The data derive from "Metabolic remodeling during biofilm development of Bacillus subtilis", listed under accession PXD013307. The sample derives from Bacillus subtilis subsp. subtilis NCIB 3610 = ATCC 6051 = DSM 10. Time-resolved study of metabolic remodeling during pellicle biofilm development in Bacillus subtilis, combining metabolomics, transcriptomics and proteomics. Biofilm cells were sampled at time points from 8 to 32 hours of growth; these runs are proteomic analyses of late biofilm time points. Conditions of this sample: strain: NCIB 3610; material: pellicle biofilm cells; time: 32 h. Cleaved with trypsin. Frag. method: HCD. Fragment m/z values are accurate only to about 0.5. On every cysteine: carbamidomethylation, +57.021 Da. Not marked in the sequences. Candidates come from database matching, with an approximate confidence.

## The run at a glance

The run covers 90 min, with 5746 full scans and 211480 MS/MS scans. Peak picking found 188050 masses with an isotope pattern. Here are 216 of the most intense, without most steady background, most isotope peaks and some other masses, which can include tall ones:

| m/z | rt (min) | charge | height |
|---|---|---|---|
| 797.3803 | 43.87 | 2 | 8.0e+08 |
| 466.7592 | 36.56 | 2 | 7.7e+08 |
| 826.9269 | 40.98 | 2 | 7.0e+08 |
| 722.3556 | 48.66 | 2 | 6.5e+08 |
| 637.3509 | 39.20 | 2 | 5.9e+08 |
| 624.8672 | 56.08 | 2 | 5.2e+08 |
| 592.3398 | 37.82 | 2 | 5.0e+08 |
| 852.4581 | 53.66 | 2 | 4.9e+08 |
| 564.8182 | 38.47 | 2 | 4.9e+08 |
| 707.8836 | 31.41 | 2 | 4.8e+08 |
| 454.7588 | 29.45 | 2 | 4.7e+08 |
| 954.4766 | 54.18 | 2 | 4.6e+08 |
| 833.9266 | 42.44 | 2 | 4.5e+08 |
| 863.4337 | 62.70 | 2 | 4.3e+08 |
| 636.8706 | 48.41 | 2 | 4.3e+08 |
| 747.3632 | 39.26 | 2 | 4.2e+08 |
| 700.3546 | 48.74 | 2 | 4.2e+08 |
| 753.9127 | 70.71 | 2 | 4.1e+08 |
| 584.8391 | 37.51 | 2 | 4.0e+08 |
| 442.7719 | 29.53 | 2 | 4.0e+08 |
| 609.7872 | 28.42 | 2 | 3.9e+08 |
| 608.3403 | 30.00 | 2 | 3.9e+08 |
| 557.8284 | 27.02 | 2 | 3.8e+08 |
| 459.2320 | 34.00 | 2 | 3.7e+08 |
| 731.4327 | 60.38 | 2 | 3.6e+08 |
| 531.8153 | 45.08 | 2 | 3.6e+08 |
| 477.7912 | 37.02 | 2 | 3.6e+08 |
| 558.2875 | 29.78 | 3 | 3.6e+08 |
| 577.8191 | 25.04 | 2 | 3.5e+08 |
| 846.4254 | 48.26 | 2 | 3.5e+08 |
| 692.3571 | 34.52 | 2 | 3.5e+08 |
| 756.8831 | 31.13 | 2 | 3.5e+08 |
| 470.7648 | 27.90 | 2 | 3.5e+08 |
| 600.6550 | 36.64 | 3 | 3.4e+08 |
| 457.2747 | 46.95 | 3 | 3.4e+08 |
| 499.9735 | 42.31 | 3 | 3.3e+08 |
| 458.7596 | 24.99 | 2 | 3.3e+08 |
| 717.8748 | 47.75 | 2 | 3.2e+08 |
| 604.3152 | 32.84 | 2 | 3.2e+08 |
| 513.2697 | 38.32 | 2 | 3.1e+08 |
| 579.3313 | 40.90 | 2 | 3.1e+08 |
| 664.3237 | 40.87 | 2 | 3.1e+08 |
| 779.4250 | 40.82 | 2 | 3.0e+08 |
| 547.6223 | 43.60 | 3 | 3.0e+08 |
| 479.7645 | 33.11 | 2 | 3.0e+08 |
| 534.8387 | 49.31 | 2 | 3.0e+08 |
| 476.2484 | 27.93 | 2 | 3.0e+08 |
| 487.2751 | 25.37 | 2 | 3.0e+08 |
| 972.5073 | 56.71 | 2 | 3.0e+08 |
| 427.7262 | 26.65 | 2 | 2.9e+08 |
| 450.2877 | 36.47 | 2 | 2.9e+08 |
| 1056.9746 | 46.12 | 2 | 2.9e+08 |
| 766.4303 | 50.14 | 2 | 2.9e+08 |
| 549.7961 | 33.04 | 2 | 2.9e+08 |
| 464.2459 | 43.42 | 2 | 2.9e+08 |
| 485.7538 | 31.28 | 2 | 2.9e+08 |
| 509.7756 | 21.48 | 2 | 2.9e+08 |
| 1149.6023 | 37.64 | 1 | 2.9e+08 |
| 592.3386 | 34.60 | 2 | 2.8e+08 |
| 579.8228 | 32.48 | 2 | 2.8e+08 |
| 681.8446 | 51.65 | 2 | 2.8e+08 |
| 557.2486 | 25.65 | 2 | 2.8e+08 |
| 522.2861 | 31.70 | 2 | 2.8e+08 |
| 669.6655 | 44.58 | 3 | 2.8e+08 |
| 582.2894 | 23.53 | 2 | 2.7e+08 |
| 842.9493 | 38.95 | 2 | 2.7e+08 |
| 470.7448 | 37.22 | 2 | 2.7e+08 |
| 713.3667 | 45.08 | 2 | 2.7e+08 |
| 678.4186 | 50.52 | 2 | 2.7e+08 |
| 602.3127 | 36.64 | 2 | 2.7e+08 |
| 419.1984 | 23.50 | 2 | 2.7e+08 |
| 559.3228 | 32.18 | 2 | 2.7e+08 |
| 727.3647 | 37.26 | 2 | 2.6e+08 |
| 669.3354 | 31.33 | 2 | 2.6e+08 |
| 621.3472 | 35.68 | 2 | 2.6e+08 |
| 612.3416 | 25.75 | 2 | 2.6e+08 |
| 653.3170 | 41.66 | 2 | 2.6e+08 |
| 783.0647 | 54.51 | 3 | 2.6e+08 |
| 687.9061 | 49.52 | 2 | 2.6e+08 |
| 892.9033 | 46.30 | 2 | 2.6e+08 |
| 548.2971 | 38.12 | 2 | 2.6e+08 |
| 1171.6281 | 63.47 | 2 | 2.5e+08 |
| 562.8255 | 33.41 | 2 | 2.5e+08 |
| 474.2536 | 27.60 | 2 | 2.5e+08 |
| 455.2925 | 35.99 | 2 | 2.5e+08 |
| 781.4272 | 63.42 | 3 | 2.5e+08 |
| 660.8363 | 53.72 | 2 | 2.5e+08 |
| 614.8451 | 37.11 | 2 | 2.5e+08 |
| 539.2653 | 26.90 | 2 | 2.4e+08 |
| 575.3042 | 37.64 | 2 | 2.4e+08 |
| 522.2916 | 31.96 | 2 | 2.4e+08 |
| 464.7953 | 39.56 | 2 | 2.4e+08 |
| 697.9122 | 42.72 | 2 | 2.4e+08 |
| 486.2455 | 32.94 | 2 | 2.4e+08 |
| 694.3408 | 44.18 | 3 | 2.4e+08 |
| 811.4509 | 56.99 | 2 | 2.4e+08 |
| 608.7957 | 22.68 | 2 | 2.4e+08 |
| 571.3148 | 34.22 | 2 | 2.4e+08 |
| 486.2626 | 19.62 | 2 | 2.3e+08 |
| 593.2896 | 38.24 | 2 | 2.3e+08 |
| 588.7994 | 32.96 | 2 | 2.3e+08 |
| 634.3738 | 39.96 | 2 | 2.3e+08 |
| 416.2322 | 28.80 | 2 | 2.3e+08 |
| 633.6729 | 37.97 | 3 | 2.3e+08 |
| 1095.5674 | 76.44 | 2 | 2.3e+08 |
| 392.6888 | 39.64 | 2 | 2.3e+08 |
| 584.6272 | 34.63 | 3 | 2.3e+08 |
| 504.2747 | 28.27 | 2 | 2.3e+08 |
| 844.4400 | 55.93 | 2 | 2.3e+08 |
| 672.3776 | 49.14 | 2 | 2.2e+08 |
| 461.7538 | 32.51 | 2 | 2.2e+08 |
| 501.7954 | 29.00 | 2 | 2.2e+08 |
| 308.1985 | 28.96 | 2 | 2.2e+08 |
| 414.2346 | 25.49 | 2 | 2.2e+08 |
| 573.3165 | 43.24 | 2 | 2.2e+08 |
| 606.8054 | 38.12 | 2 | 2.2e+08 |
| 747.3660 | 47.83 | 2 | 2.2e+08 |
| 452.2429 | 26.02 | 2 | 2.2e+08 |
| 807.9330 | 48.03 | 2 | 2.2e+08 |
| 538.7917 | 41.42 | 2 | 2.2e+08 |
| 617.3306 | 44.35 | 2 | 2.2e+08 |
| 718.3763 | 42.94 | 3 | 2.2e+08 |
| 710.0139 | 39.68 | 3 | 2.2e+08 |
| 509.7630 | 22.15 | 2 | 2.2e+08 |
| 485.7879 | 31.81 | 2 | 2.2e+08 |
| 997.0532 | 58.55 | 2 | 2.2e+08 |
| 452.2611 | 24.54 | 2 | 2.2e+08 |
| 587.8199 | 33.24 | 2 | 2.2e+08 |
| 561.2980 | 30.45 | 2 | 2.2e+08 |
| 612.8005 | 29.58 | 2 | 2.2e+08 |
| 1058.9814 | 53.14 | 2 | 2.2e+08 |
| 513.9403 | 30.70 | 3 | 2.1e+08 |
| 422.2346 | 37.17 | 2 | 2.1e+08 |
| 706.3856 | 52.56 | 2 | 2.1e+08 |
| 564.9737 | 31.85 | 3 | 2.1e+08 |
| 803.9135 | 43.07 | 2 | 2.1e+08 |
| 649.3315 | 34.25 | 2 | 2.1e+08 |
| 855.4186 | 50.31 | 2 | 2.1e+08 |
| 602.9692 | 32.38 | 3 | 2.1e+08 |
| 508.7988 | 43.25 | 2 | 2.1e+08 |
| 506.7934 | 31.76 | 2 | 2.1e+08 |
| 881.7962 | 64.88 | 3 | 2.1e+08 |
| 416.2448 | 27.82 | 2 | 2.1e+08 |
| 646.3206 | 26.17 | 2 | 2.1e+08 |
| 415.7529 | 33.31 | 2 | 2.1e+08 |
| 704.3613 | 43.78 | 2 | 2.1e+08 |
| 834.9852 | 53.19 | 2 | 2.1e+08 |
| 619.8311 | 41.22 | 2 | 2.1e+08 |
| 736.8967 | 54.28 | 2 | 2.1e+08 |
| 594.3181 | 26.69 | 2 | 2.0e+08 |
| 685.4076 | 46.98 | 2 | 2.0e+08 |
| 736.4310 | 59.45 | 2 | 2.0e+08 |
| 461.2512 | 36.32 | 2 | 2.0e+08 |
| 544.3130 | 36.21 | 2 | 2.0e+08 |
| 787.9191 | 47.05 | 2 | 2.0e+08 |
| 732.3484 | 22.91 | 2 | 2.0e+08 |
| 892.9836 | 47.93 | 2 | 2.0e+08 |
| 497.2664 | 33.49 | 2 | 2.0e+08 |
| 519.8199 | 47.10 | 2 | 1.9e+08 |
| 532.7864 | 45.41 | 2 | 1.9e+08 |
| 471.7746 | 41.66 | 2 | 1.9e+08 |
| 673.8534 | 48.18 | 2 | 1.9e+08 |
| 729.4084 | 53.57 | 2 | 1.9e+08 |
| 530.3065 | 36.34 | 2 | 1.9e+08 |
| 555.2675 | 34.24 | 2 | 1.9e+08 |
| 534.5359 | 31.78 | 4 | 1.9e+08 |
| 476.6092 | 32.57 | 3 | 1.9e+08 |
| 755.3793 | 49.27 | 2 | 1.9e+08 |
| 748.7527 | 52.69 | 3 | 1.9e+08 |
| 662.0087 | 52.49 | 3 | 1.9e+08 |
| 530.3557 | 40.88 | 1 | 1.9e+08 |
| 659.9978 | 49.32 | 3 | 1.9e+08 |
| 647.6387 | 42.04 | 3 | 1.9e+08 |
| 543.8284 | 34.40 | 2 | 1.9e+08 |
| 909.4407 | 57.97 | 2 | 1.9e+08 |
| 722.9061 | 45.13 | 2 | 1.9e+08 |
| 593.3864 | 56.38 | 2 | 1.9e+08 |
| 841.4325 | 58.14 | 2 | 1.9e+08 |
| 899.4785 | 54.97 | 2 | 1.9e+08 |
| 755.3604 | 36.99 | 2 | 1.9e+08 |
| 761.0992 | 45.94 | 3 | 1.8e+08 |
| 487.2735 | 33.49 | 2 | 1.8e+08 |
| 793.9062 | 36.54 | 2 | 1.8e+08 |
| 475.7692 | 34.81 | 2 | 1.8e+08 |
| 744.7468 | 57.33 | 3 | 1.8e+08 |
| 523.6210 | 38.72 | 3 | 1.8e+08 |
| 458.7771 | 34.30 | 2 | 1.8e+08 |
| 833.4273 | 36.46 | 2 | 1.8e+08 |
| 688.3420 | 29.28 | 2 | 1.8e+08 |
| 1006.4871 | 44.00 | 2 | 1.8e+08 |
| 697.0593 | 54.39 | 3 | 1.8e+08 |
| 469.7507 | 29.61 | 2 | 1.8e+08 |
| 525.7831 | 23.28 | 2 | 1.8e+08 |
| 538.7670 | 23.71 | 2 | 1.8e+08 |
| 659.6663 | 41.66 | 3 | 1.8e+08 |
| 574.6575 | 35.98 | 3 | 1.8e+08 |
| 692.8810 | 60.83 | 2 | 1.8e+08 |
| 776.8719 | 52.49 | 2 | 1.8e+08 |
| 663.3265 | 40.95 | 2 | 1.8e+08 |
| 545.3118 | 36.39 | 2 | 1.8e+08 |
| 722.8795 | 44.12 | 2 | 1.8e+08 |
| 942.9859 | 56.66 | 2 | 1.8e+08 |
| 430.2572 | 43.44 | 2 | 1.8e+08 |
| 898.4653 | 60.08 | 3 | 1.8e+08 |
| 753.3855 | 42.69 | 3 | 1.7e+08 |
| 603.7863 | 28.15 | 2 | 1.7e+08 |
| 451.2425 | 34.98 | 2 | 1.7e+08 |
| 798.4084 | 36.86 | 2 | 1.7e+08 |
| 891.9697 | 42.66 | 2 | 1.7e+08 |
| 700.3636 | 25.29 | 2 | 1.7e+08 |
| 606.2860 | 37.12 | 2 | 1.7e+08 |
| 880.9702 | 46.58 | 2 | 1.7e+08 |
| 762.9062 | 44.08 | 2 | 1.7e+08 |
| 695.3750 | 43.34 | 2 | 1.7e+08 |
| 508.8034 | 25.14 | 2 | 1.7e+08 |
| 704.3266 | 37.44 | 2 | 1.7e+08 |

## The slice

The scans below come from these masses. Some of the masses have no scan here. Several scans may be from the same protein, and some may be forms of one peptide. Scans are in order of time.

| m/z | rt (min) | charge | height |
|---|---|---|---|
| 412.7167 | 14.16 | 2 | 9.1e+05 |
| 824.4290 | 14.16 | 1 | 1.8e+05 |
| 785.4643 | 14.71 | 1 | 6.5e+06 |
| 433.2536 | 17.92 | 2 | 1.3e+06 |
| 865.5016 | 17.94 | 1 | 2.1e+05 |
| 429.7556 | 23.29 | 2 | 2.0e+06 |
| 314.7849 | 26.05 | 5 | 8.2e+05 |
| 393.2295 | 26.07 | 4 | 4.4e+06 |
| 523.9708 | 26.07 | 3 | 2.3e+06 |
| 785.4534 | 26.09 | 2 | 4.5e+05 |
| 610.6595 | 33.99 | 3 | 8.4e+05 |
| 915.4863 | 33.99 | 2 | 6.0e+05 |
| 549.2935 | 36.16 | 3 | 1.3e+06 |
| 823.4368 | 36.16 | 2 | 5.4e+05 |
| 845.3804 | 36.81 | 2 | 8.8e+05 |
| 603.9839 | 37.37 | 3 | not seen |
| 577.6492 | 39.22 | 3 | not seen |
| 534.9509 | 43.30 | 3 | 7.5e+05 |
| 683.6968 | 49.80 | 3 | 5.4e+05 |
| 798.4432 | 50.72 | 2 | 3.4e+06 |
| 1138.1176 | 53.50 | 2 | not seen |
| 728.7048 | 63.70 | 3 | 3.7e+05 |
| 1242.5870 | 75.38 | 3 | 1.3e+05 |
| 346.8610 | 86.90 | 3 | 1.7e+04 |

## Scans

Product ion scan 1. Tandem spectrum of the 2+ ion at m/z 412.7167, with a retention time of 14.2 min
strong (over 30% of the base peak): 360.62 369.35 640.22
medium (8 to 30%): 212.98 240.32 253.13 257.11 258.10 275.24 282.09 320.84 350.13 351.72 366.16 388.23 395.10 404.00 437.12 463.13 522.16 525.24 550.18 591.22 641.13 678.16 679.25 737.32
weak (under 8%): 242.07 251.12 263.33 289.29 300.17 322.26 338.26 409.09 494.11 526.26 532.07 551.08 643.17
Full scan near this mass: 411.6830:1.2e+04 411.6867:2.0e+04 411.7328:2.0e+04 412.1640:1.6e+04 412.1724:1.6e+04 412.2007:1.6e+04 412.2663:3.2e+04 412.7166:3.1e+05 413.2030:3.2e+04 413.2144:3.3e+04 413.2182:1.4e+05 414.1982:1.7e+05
Annotation:
- 275.24: y2
- 388.23: y3
- 525.24: y4
- 263.33: y4²⁺
- 640.22: y5
- 320.84: y5²⁺
- 737.32: y6
- 369.35: y6²⁺
- 300.17: b3
- 437.12: b4
- 550.18: b5
- 678.16: b6
- 257.11: y2-H2O
- 258.10: y2-NH3
- 282.09: b3-H2O
- 532.07: b5-H2O
- 409.09: a4
- 522.16: a5
- 526.26: y4+i
- 551.08: b5+i
- 641.13: y5+i
Suggested sequence: SPDHIQK [very high]

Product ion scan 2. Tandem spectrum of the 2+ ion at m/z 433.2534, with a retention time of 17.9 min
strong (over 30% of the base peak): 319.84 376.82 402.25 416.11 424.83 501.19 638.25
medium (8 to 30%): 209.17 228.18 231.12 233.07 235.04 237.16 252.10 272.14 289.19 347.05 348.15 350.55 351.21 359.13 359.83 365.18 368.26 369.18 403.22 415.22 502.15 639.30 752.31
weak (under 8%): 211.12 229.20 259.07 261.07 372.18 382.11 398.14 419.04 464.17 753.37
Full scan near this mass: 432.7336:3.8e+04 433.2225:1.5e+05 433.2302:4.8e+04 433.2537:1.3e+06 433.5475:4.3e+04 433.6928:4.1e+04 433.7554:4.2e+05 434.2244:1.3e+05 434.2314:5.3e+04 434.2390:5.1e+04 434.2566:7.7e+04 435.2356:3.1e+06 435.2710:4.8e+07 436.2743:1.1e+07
Annotation:
- 289.19: y2
- 402.25: y3
- 501.19: y4
- 638.25: y5
- 319.84: y5²⁺
- 752.31: y6
- 376.82: y6²⁺
- 228.18: b2
- 365.18: b3
- 464.17: b4
- 272.14: y2-NH3
- 211.12: b2-NH3
- 347.05: b3-H2O
- 348.15: b3-NH3
- 403.22: y3+i
- 502.15: y4+i
- 639.30: y5+i
- 753.37: y6+i
Suggested sequence: INHVLNR [very high]

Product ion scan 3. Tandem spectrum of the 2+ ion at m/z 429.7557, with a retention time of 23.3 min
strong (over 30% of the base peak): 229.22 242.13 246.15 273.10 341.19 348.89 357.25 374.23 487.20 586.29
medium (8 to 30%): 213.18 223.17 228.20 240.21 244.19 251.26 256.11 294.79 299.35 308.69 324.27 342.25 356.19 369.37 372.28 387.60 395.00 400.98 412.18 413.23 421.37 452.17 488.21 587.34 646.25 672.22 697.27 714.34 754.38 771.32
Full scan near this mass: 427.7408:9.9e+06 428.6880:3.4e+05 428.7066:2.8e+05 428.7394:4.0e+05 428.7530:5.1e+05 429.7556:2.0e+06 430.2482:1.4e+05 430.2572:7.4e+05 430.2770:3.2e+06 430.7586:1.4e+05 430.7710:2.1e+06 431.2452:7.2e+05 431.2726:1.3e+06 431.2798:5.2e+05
Annotation:
- 246.15: y2
- 374.23: y3
- 487.20: y4
- 244.19: y4²⁺
- 586.29: y5
- 714.34: y6
- 771.32: y7
- 273.10: b3
- 372.28: b4
- 228.20: y2-H2O
- 356.19: y3-H2O
- 754.38: y7-NH3
- 256.11: b3-NH3
- 488.21: y4+i
- 587.34: y5+i
Suggested sequence: SGQVLQVK [very high]

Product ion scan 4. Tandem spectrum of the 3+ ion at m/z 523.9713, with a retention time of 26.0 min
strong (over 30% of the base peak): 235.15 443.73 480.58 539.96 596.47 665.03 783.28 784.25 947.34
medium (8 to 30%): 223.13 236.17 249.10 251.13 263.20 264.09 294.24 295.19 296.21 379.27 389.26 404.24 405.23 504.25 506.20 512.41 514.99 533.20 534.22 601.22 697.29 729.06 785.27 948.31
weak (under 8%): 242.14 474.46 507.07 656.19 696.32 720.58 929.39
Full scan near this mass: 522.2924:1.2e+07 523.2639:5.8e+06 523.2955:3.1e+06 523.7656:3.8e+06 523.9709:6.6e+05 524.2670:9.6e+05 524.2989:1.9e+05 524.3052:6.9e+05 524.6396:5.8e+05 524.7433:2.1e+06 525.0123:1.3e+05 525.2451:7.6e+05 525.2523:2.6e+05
Annotation:
- 389.26: y3
- 504.25: y4
- 601.22: y5
- 539.96: y9²⁺
- 596.47: y10²⁺
- 665.03: y11²⁺
- 443.73: y11³⁺
- 729.06: y12²⁺
- 242.14: b2
- 474.46: b4-H2O
- 379.27: b3 or y6²⁺
Suggested sequence: LQHLAHLRPDLTR [very high]

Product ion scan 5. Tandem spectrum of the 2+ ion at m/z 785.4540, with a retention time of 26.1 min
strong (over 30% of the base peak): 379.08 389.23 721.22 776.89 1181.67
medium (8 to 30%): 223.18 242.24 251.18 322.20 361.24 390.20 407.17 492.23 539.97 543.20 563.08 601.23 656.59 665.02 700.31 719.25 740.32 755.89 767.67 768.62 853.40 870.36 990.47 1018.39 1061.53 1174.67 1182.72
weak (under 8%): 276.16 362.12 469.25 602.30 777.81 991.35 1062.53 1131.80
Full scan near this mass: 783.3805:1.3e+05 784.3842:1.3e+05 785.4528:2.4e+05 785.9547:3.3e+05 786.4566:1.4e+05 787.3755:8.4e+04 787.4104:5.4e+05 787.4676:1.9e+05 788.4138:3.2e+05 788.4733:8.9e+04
The same neutral mass as scan 4, in a different charge state and at about the same time. The peaks in common include scan 4's b2, y3, y5, y9²⁺ and y11²⁺.
Annotation:
- 276.16: y2
- 389.23: y3
- 601.23: y5
- 870.36: y7
- 539.97: y9²⁺
- 665.02: y11²⁺
- 242.24: b2
- 379.08: b3
- 492.23: b4
- 563.08: b5
- 700.31: b6
- 407.17: b7²⁺
- 1181.67: b10
- 740.32: y6-NH3
- 853.40: y7-NH3
- 990.47: y8-NH3
- 1061.53: y9-NH3
- 1174.67: y10-NH3
- 361.24: b3-H2O
- 390.20: y3+i
- 602.30: y5+i
- 991.35: y8-NH3+i
- 1062.53: y9-NH3+i
- 1182.72: b10+i
Suggested sequence: LQHLAHLRPDLTR [very high]

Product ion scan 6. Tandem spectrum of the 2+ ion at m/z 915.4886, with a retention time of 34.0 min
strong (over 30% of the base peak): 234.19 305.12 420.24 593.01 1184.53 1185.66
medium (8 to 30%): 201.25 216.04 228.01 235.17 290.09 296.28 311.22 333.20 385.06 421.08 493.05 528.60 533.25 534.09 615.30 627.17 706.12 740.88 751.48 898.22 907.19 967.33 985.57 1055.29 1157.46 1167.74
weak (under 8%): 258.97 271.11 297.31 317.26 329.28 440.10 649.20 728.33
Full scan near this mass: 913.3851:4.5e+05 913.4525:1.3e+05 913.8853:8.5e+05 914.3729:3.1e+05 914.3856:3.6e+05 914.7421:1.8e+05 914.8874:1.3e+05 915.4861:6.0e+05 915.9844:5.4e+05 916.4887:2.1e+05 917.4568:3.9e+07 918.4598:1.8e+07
Annotation:
- 234.19: y2
- 333.20: y3
- 420.24: y4
- 533.25: y5
- 751.48: y13²⁺
- 201.25: b2
- 329.28: b3
- 1184.53: b10
- 593.01: b10²⁺
- 649.20: b11²⁺
- 706.12: b12²⁺
- 216.04: y2-H2O
- 311.22: b3-H2O
- 440.10: b4-NH3
- 421.08: y4+i
Suggested sequence: EAQQIREEAEIISVSK [very high]

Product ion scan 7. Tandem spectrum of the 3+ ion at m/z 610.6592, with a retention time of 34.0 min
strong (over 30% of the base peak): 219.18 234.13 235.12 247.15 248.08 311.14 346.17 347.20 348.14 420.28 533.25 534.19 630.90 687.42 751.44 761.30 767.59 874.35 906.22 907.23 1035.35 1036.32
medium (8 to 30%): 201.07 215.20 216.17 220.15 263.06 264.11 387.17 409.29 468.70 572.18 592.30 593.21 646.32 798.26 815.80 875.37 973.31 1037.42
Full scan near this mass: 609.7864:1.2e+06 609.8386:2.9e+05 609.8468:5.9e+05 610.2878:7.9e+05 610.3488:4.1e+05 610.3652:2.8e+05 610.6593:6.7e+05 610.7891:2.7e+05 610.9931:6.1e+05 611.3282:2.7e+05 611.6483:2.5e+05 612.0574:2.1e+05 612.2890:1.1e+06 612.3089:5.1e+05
The same neutral mass as scan 6, at another charge and at about the same time. Shared peaks include that scan's b2, y2, y4, y5 and y13²⁺.
Annotation:
- 234.13: y2
- 420.28: y4
- 533.25: y5
- 646.32: y6
- 630.90: y11²⁺
- 687.42: y12²⁺
- 751.44: y13²⁺
- 815.80: y14²⁺
- 201.07: b2
- 216.17: y2-H2O
- 311.14: b3-H2O
Suggested sequence: EAQQIREEAEIISVSK [very high]

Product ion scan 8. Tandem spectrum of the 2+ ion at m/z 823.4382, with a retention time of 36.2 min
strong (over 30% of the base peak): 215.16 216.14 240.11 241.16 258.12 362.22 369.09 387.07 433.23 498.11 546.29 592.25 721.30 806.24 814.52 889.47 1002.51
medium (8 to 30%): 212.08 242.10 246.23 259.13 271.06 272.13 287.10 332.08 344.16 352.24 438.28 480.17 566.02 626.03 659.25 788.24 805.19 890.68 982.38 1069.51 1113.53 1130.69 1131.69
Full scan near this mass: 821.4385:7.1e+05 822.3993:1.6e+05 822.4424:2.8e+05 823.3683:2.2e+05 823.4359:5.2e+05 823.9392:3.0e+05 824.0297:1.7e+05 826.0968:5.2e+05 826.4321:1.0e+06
Annotation:
- 362.22: y3
- 433.23: y4
- 546.29: y5
- 659.25: y6
- 889.47: y8
- 1002.51: y9
- 1130.69: y10
- 566.02: y10²⁺
- 258.12: b2
- 387.07: b3
- 344.16: y3-H2O
- 1113.53: y10-NH3
- 240.11: b2-H2O
- 369.09: b3-H2O
- 498.11: b4-H2O
- 814.52: p-H2O²⁺
- 1131.69: y10+i
Suggested sequence: EQEEQLTELIASKK [very high]

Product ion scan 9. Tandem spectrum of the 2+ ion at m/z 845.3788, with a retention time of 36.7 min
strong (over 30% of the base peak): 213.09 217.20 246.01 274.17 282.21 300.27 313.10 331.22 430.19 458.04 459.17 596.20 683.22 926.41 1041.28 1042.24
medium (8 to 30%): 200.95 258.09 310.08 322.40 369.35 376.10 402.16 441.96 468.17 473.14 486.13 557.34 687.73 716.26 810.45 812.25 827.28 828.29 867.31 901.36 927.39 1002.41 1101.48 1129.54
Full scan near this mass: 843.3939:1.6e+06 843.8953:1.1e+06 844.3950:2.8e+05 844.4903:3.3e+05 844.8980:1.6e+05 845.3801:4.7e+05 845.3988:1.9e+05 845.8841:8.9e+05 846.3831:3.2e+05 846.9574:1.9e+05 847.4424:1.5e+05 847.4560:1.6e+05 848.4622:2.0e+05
Annotation: -
Suggested sequence: none found

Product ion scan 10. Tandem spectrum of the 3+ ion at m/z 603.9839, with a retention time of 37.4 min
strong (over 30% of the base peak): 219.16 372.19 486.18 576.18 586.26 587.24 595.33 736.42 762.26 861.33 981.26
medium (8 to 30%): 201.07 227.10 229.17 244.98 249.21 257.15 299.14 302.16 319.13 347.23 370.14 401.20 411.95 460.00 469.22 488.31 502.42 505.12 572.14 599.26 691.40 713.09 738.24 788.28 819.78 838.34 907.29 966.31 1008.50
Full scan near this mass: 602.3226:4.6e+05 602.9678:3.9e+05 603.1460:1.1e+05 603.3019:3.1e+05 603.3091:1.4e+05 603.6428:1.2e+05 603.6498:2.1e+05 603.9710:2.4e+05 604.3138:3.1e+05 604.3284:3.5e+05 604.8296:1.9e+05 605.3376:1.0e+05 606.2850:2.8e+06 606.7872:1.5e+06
Annotation: -
Suggested sequence: unidentified

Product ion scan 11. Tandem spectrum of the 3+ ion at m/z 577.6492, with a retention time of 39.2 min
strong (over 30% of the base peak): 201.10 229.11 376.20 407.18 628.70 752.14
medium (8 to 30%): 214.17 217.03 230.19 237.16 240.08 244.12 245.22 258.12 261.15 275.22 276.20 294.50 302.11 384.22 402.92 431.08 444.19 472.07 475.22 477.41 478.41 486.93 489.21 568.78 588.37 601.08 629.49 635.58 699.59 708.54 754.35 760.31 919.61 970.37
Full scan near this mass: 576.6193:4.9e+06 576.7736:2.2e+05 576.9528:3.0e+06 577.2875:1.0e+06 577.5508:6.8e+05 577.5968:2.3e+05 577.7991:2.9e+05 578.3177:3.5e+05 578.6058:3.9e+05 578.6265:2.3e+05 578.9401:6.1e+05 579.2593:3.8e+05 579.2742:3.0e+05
Annotation:
- 275.22: y2
- 489.21: y4
- 588.37: y5
- 402.92: y7²⁺
- 919.61: y8
- 628.70: y11²⁺
- 752.14: y13²⁺
- 229.11: b2
- 475.22: b4
- 407.18: b7²⁺
- 258.12: y2-NH3
- 201.10: a2
- 376.20: y3 or b3
Suggested sequence: DLFVHSIDSEVITKK [very high]

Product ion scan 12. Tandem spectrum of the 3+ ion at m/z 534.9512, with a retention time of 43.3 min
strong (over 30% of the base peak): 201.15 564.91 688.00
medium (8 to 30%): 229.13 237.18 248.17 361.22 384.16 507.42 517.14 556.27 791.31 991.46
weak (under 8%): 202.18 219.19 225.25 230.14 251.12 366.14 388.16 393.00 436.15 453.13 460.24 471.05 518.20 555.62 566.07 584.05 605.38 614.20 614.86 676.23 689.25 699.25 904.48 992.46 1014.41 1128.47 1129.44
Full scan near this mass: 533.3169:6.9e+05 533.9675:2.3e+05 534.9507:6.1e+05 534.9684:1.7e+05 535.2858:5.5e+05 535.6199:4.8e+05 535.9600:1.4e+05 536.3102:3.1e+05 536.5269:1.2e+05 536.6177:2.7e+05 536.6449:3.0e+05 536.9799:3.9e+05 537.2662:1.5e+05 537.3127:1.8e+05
Against scan 11, the neutral mass is about 128.09 Da lighter. Recurring here: that scan's b2. Moved by the same mass, divided by the ion's charge: scan 11's y4 to 361.22 (y3 here), y5 to 460.24 (y4 here), y8 to 791.31 (y7 here), y11²⁺ to 564.91 (y10²⁺ here), y13²⁺ to 688.00 (y12²⁺ here).
Annotation:
- 248.17: y2
- 361.22: y3
- 460.24: y4
- 676.23: y6
- 791.31: y7
- 904.48: y8
- 991.46: y9
- 1128.47: y10
- 564.91: y10²⁺
- 614.20: y11²⁺
- 688.00: y12²⁺
- 229.13: b2
- 699.25: b6
- 1014.41: b9
- 507.42: b9²⁺
- 605.38: y11-H2O²⁺
- 201.15: a2
- 556.27: y10-NH3²⁺ or y10-H2O²⁺
- 992.46: y9+i
- 1129.44: y10+i
Suggested sequence: DLFVHSIDSEVITK [very high]

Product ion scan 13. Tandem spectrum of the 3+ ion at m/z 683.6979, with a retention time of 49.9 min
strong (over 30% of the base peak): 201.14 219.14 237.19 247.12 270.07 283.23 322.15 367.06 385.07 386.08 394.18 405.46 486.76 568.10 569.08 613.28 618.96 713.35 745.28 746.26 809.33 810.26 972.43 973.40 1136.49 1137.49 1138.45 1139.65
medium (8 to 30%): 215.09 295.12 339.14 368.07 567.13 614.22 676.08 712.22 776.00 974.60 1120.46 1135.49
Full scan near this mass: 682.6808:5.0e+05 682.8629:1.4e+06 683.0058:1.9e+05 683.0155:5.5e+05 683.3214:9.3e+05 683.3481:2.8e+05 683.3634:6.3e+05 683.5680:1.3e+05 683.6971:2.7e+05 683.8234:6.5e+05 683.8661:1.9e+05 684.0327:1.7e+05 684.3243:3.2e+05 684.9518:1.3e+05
Annotation: -
Suggested sequence: no peptide assigned

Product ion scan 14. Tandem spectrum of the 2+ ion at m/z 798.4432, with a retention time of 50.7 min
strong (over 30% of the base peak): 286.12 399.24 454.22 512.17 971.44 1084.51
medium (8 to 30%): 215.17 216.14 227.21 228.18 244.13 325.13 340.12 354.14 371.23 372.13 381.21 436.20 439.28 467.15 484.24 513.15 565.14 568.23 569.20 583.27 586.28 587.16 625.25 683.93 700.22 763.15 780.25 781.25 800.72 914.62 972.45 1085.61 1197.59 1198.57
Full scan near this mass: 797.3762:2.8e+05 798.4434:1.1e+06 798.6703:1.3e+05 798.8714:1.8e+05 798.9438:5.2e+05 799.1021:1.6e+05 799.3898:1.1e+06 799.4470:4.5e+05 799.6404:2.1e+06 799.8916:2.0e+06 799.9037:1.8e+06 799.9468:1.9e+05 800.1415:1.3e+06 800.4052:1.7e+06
Annotation:
- 586.28: y6
- 700.22: y7
- 971.44: y10
- 1084.51: y11
- 1197.59: y12
- 286.12: b3
- 399.24: b4
- 512.17: b5
- 625.25: b6
- 568.23: y6-H2O
- 569.20: y6-NH3
- 381.21: b4-H2O
- 371.23: a4
- 484.24: a5
- 513.15: b5+i
- 587.16: y6+i
- 972.45: y10+i
- 1085.61: y11+i
- 1198.57: y12+i
Suggested sequence: GDLLLIGDVNPGGTVR [high]

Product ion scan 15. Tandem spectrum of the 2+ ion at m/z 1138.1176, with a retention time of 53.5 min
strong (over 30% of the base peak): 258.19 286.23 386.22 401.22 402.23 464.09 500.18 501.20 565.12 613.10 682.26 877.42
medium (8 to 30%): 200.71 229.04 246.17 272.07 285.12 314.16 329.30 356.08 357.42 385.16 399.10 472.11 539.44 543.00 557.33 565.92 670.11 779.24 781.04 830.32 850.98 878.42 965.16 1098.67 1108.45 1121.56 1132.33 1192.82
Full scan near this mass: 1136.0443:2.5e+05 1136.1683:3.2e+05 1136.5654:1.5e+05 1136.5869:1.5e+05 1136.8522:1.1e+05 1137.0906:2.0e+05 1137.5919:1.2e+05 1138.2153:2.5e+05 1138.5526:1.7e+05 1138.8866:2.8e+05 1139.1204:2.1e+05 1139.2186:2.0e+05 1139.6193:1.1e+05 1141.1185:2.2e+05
Annotation: -
Suggested sequence: unknown

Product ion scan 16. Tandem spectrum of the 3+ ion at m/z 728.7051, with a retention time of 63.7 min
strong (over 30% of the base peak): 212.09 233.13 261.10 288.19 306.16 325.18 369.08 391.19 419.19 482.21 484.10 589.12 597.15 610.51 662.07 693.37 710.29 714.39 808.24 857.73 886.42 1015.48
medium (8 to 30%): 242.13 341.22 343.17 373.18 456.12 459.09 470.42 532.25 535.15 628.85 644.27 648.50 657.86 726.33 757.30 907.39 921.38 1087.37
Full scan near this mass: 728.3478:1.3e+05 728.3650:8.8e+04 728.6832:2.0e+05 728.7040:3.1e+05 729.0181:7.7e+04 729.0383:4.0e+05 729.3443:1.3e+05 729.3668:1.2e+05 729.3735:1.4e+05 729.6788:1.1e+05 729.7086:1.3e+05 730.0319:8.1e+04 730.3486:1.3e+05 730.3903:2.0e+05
Annotation:
- 589.12: y5
- 726.33: y6
- 1087.37: y9
- 657.86: y11²⁺
- 714.39: y12²⁺
- 662.07: y17³⁺
- 644.27: b6
- 757.30: b7
- 343.17: y3-H2O
- 535.15: y9-H2O²⁺
Suggested sequence: SIPNMTILNLFDVHPMEGR [high]

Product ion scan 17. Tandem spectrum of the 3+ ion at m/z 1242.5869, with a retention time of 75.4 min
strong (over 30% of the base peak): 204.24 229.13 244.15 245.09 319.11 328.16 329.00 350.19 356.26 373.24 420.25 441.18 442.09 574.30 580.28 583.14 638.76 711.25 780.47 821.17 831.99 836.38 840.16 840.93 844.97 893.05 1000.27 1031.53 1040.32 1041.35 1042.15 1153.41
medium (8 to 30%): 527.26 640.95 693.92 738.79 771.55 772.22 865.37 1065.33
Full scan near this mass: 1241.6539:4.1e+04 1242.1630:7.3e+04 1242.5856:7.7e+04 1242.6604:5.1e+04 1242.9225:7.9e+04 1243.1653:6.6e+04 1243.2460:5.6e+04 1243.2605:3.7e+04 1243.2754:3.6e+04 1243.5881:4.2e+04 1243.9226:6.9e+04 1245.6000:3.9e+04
Annotation:
- 204.24: y2
- 319.11: y3
- 420.25: y4
- 583.14: y5
- 711.25: y6
- 356.26: y6²⁺
- 840.16: y7
- 1040.32: y9
- 1153.41: y10
- 780.47: b14²⁺
- 844.97: b15²⁺
- 1041.35: y9+i
Suggested sequence: NGLTLHLDDACSFDELLDGLQNMLSIEQYTDGK [high]

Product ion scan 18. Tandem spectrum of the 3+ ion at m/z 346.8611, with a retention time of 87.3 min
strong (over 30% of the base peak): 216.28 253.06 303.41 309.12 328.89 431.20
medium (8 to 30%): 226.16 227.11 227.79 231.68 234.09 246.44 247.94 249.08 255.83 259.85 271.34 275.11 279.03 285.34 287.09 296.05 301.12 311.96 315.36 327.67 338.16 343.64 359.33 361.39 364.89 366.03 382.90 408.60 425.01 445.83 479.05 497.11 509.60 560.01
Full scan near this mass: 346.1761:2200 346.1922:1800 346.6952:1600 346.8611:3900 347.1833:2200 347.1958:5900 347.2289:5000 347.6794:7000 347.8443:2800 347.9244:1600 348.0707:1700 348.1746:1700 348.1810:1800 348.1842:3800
Annotation: -
Suggested sequence: unknown

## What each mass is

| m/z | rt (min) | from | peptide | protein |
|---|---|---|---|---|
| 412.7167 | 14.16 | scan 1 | SPDHIQK | minC |
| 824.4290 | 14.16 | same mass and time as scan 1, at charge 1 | SPDHIQK | minC |
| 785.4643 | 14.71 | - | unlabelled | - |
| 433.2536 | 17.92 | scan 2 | INHVLNR | minC |
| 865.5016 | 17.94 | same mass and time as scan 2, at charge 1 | INHVLNR | minC |
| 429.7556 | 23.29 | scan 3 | SGQVLQVK | minC |
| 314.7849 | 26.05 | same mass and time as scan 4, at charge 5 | LQHLAHLRPDLTR | minC |
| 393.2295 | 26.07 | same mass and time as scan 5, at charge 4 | LQHLAHLRPDLTR | minC |
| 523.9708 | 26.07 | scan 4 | LQHLAHLRPDLTR | minC |
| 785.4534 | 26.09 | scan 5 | LQHLAHLRPDLTR | minC |
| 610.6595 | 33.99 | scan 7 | EAQQIREEAEIISVSK | minC |
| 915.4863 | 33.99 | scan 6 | EAQQIREEAEIISVSK | minC |
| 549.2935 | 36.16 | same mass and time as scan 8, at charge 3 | EQEEQLTELIASKK | minC |
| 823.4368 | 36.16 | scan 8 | EQEEQLTELIASKK | minC |
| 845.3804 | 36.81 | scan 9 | unlabelled | - |
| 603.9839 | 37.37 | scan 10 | unlabelled | - |
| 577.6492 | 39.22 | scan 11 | DLFVHSIDSEVITKK | minC |
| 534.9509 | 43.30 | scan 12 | DLFVHSIDSEVITK | minC |
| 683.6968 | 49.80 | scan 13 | unlabelled | - |
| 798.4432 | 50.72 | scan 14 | GDLLLIGDVNPGGTVR | minC |
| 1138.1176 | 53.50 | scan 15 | unlabelled | - |
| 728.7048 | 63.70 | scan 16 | SIPNMTILNLFDVHPMEGR | fliM |
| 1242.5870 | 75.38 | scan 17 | NGLTLHLDDACSFDELLDGLQNMLSIEQYTDGK | minC |
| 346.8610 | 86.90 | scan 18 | unlabelled | - |

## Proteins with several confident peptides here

- Scans 1, 2, 3, 4, 5, 6, 7, 8, 11, 12, 14 and 17: 10 peptides of Septum site-determining protein MinC (minC, Q01463). These scans cover residues 16-48, 66-110, 114-137, 176-189 and 209-221 of its 226 residues.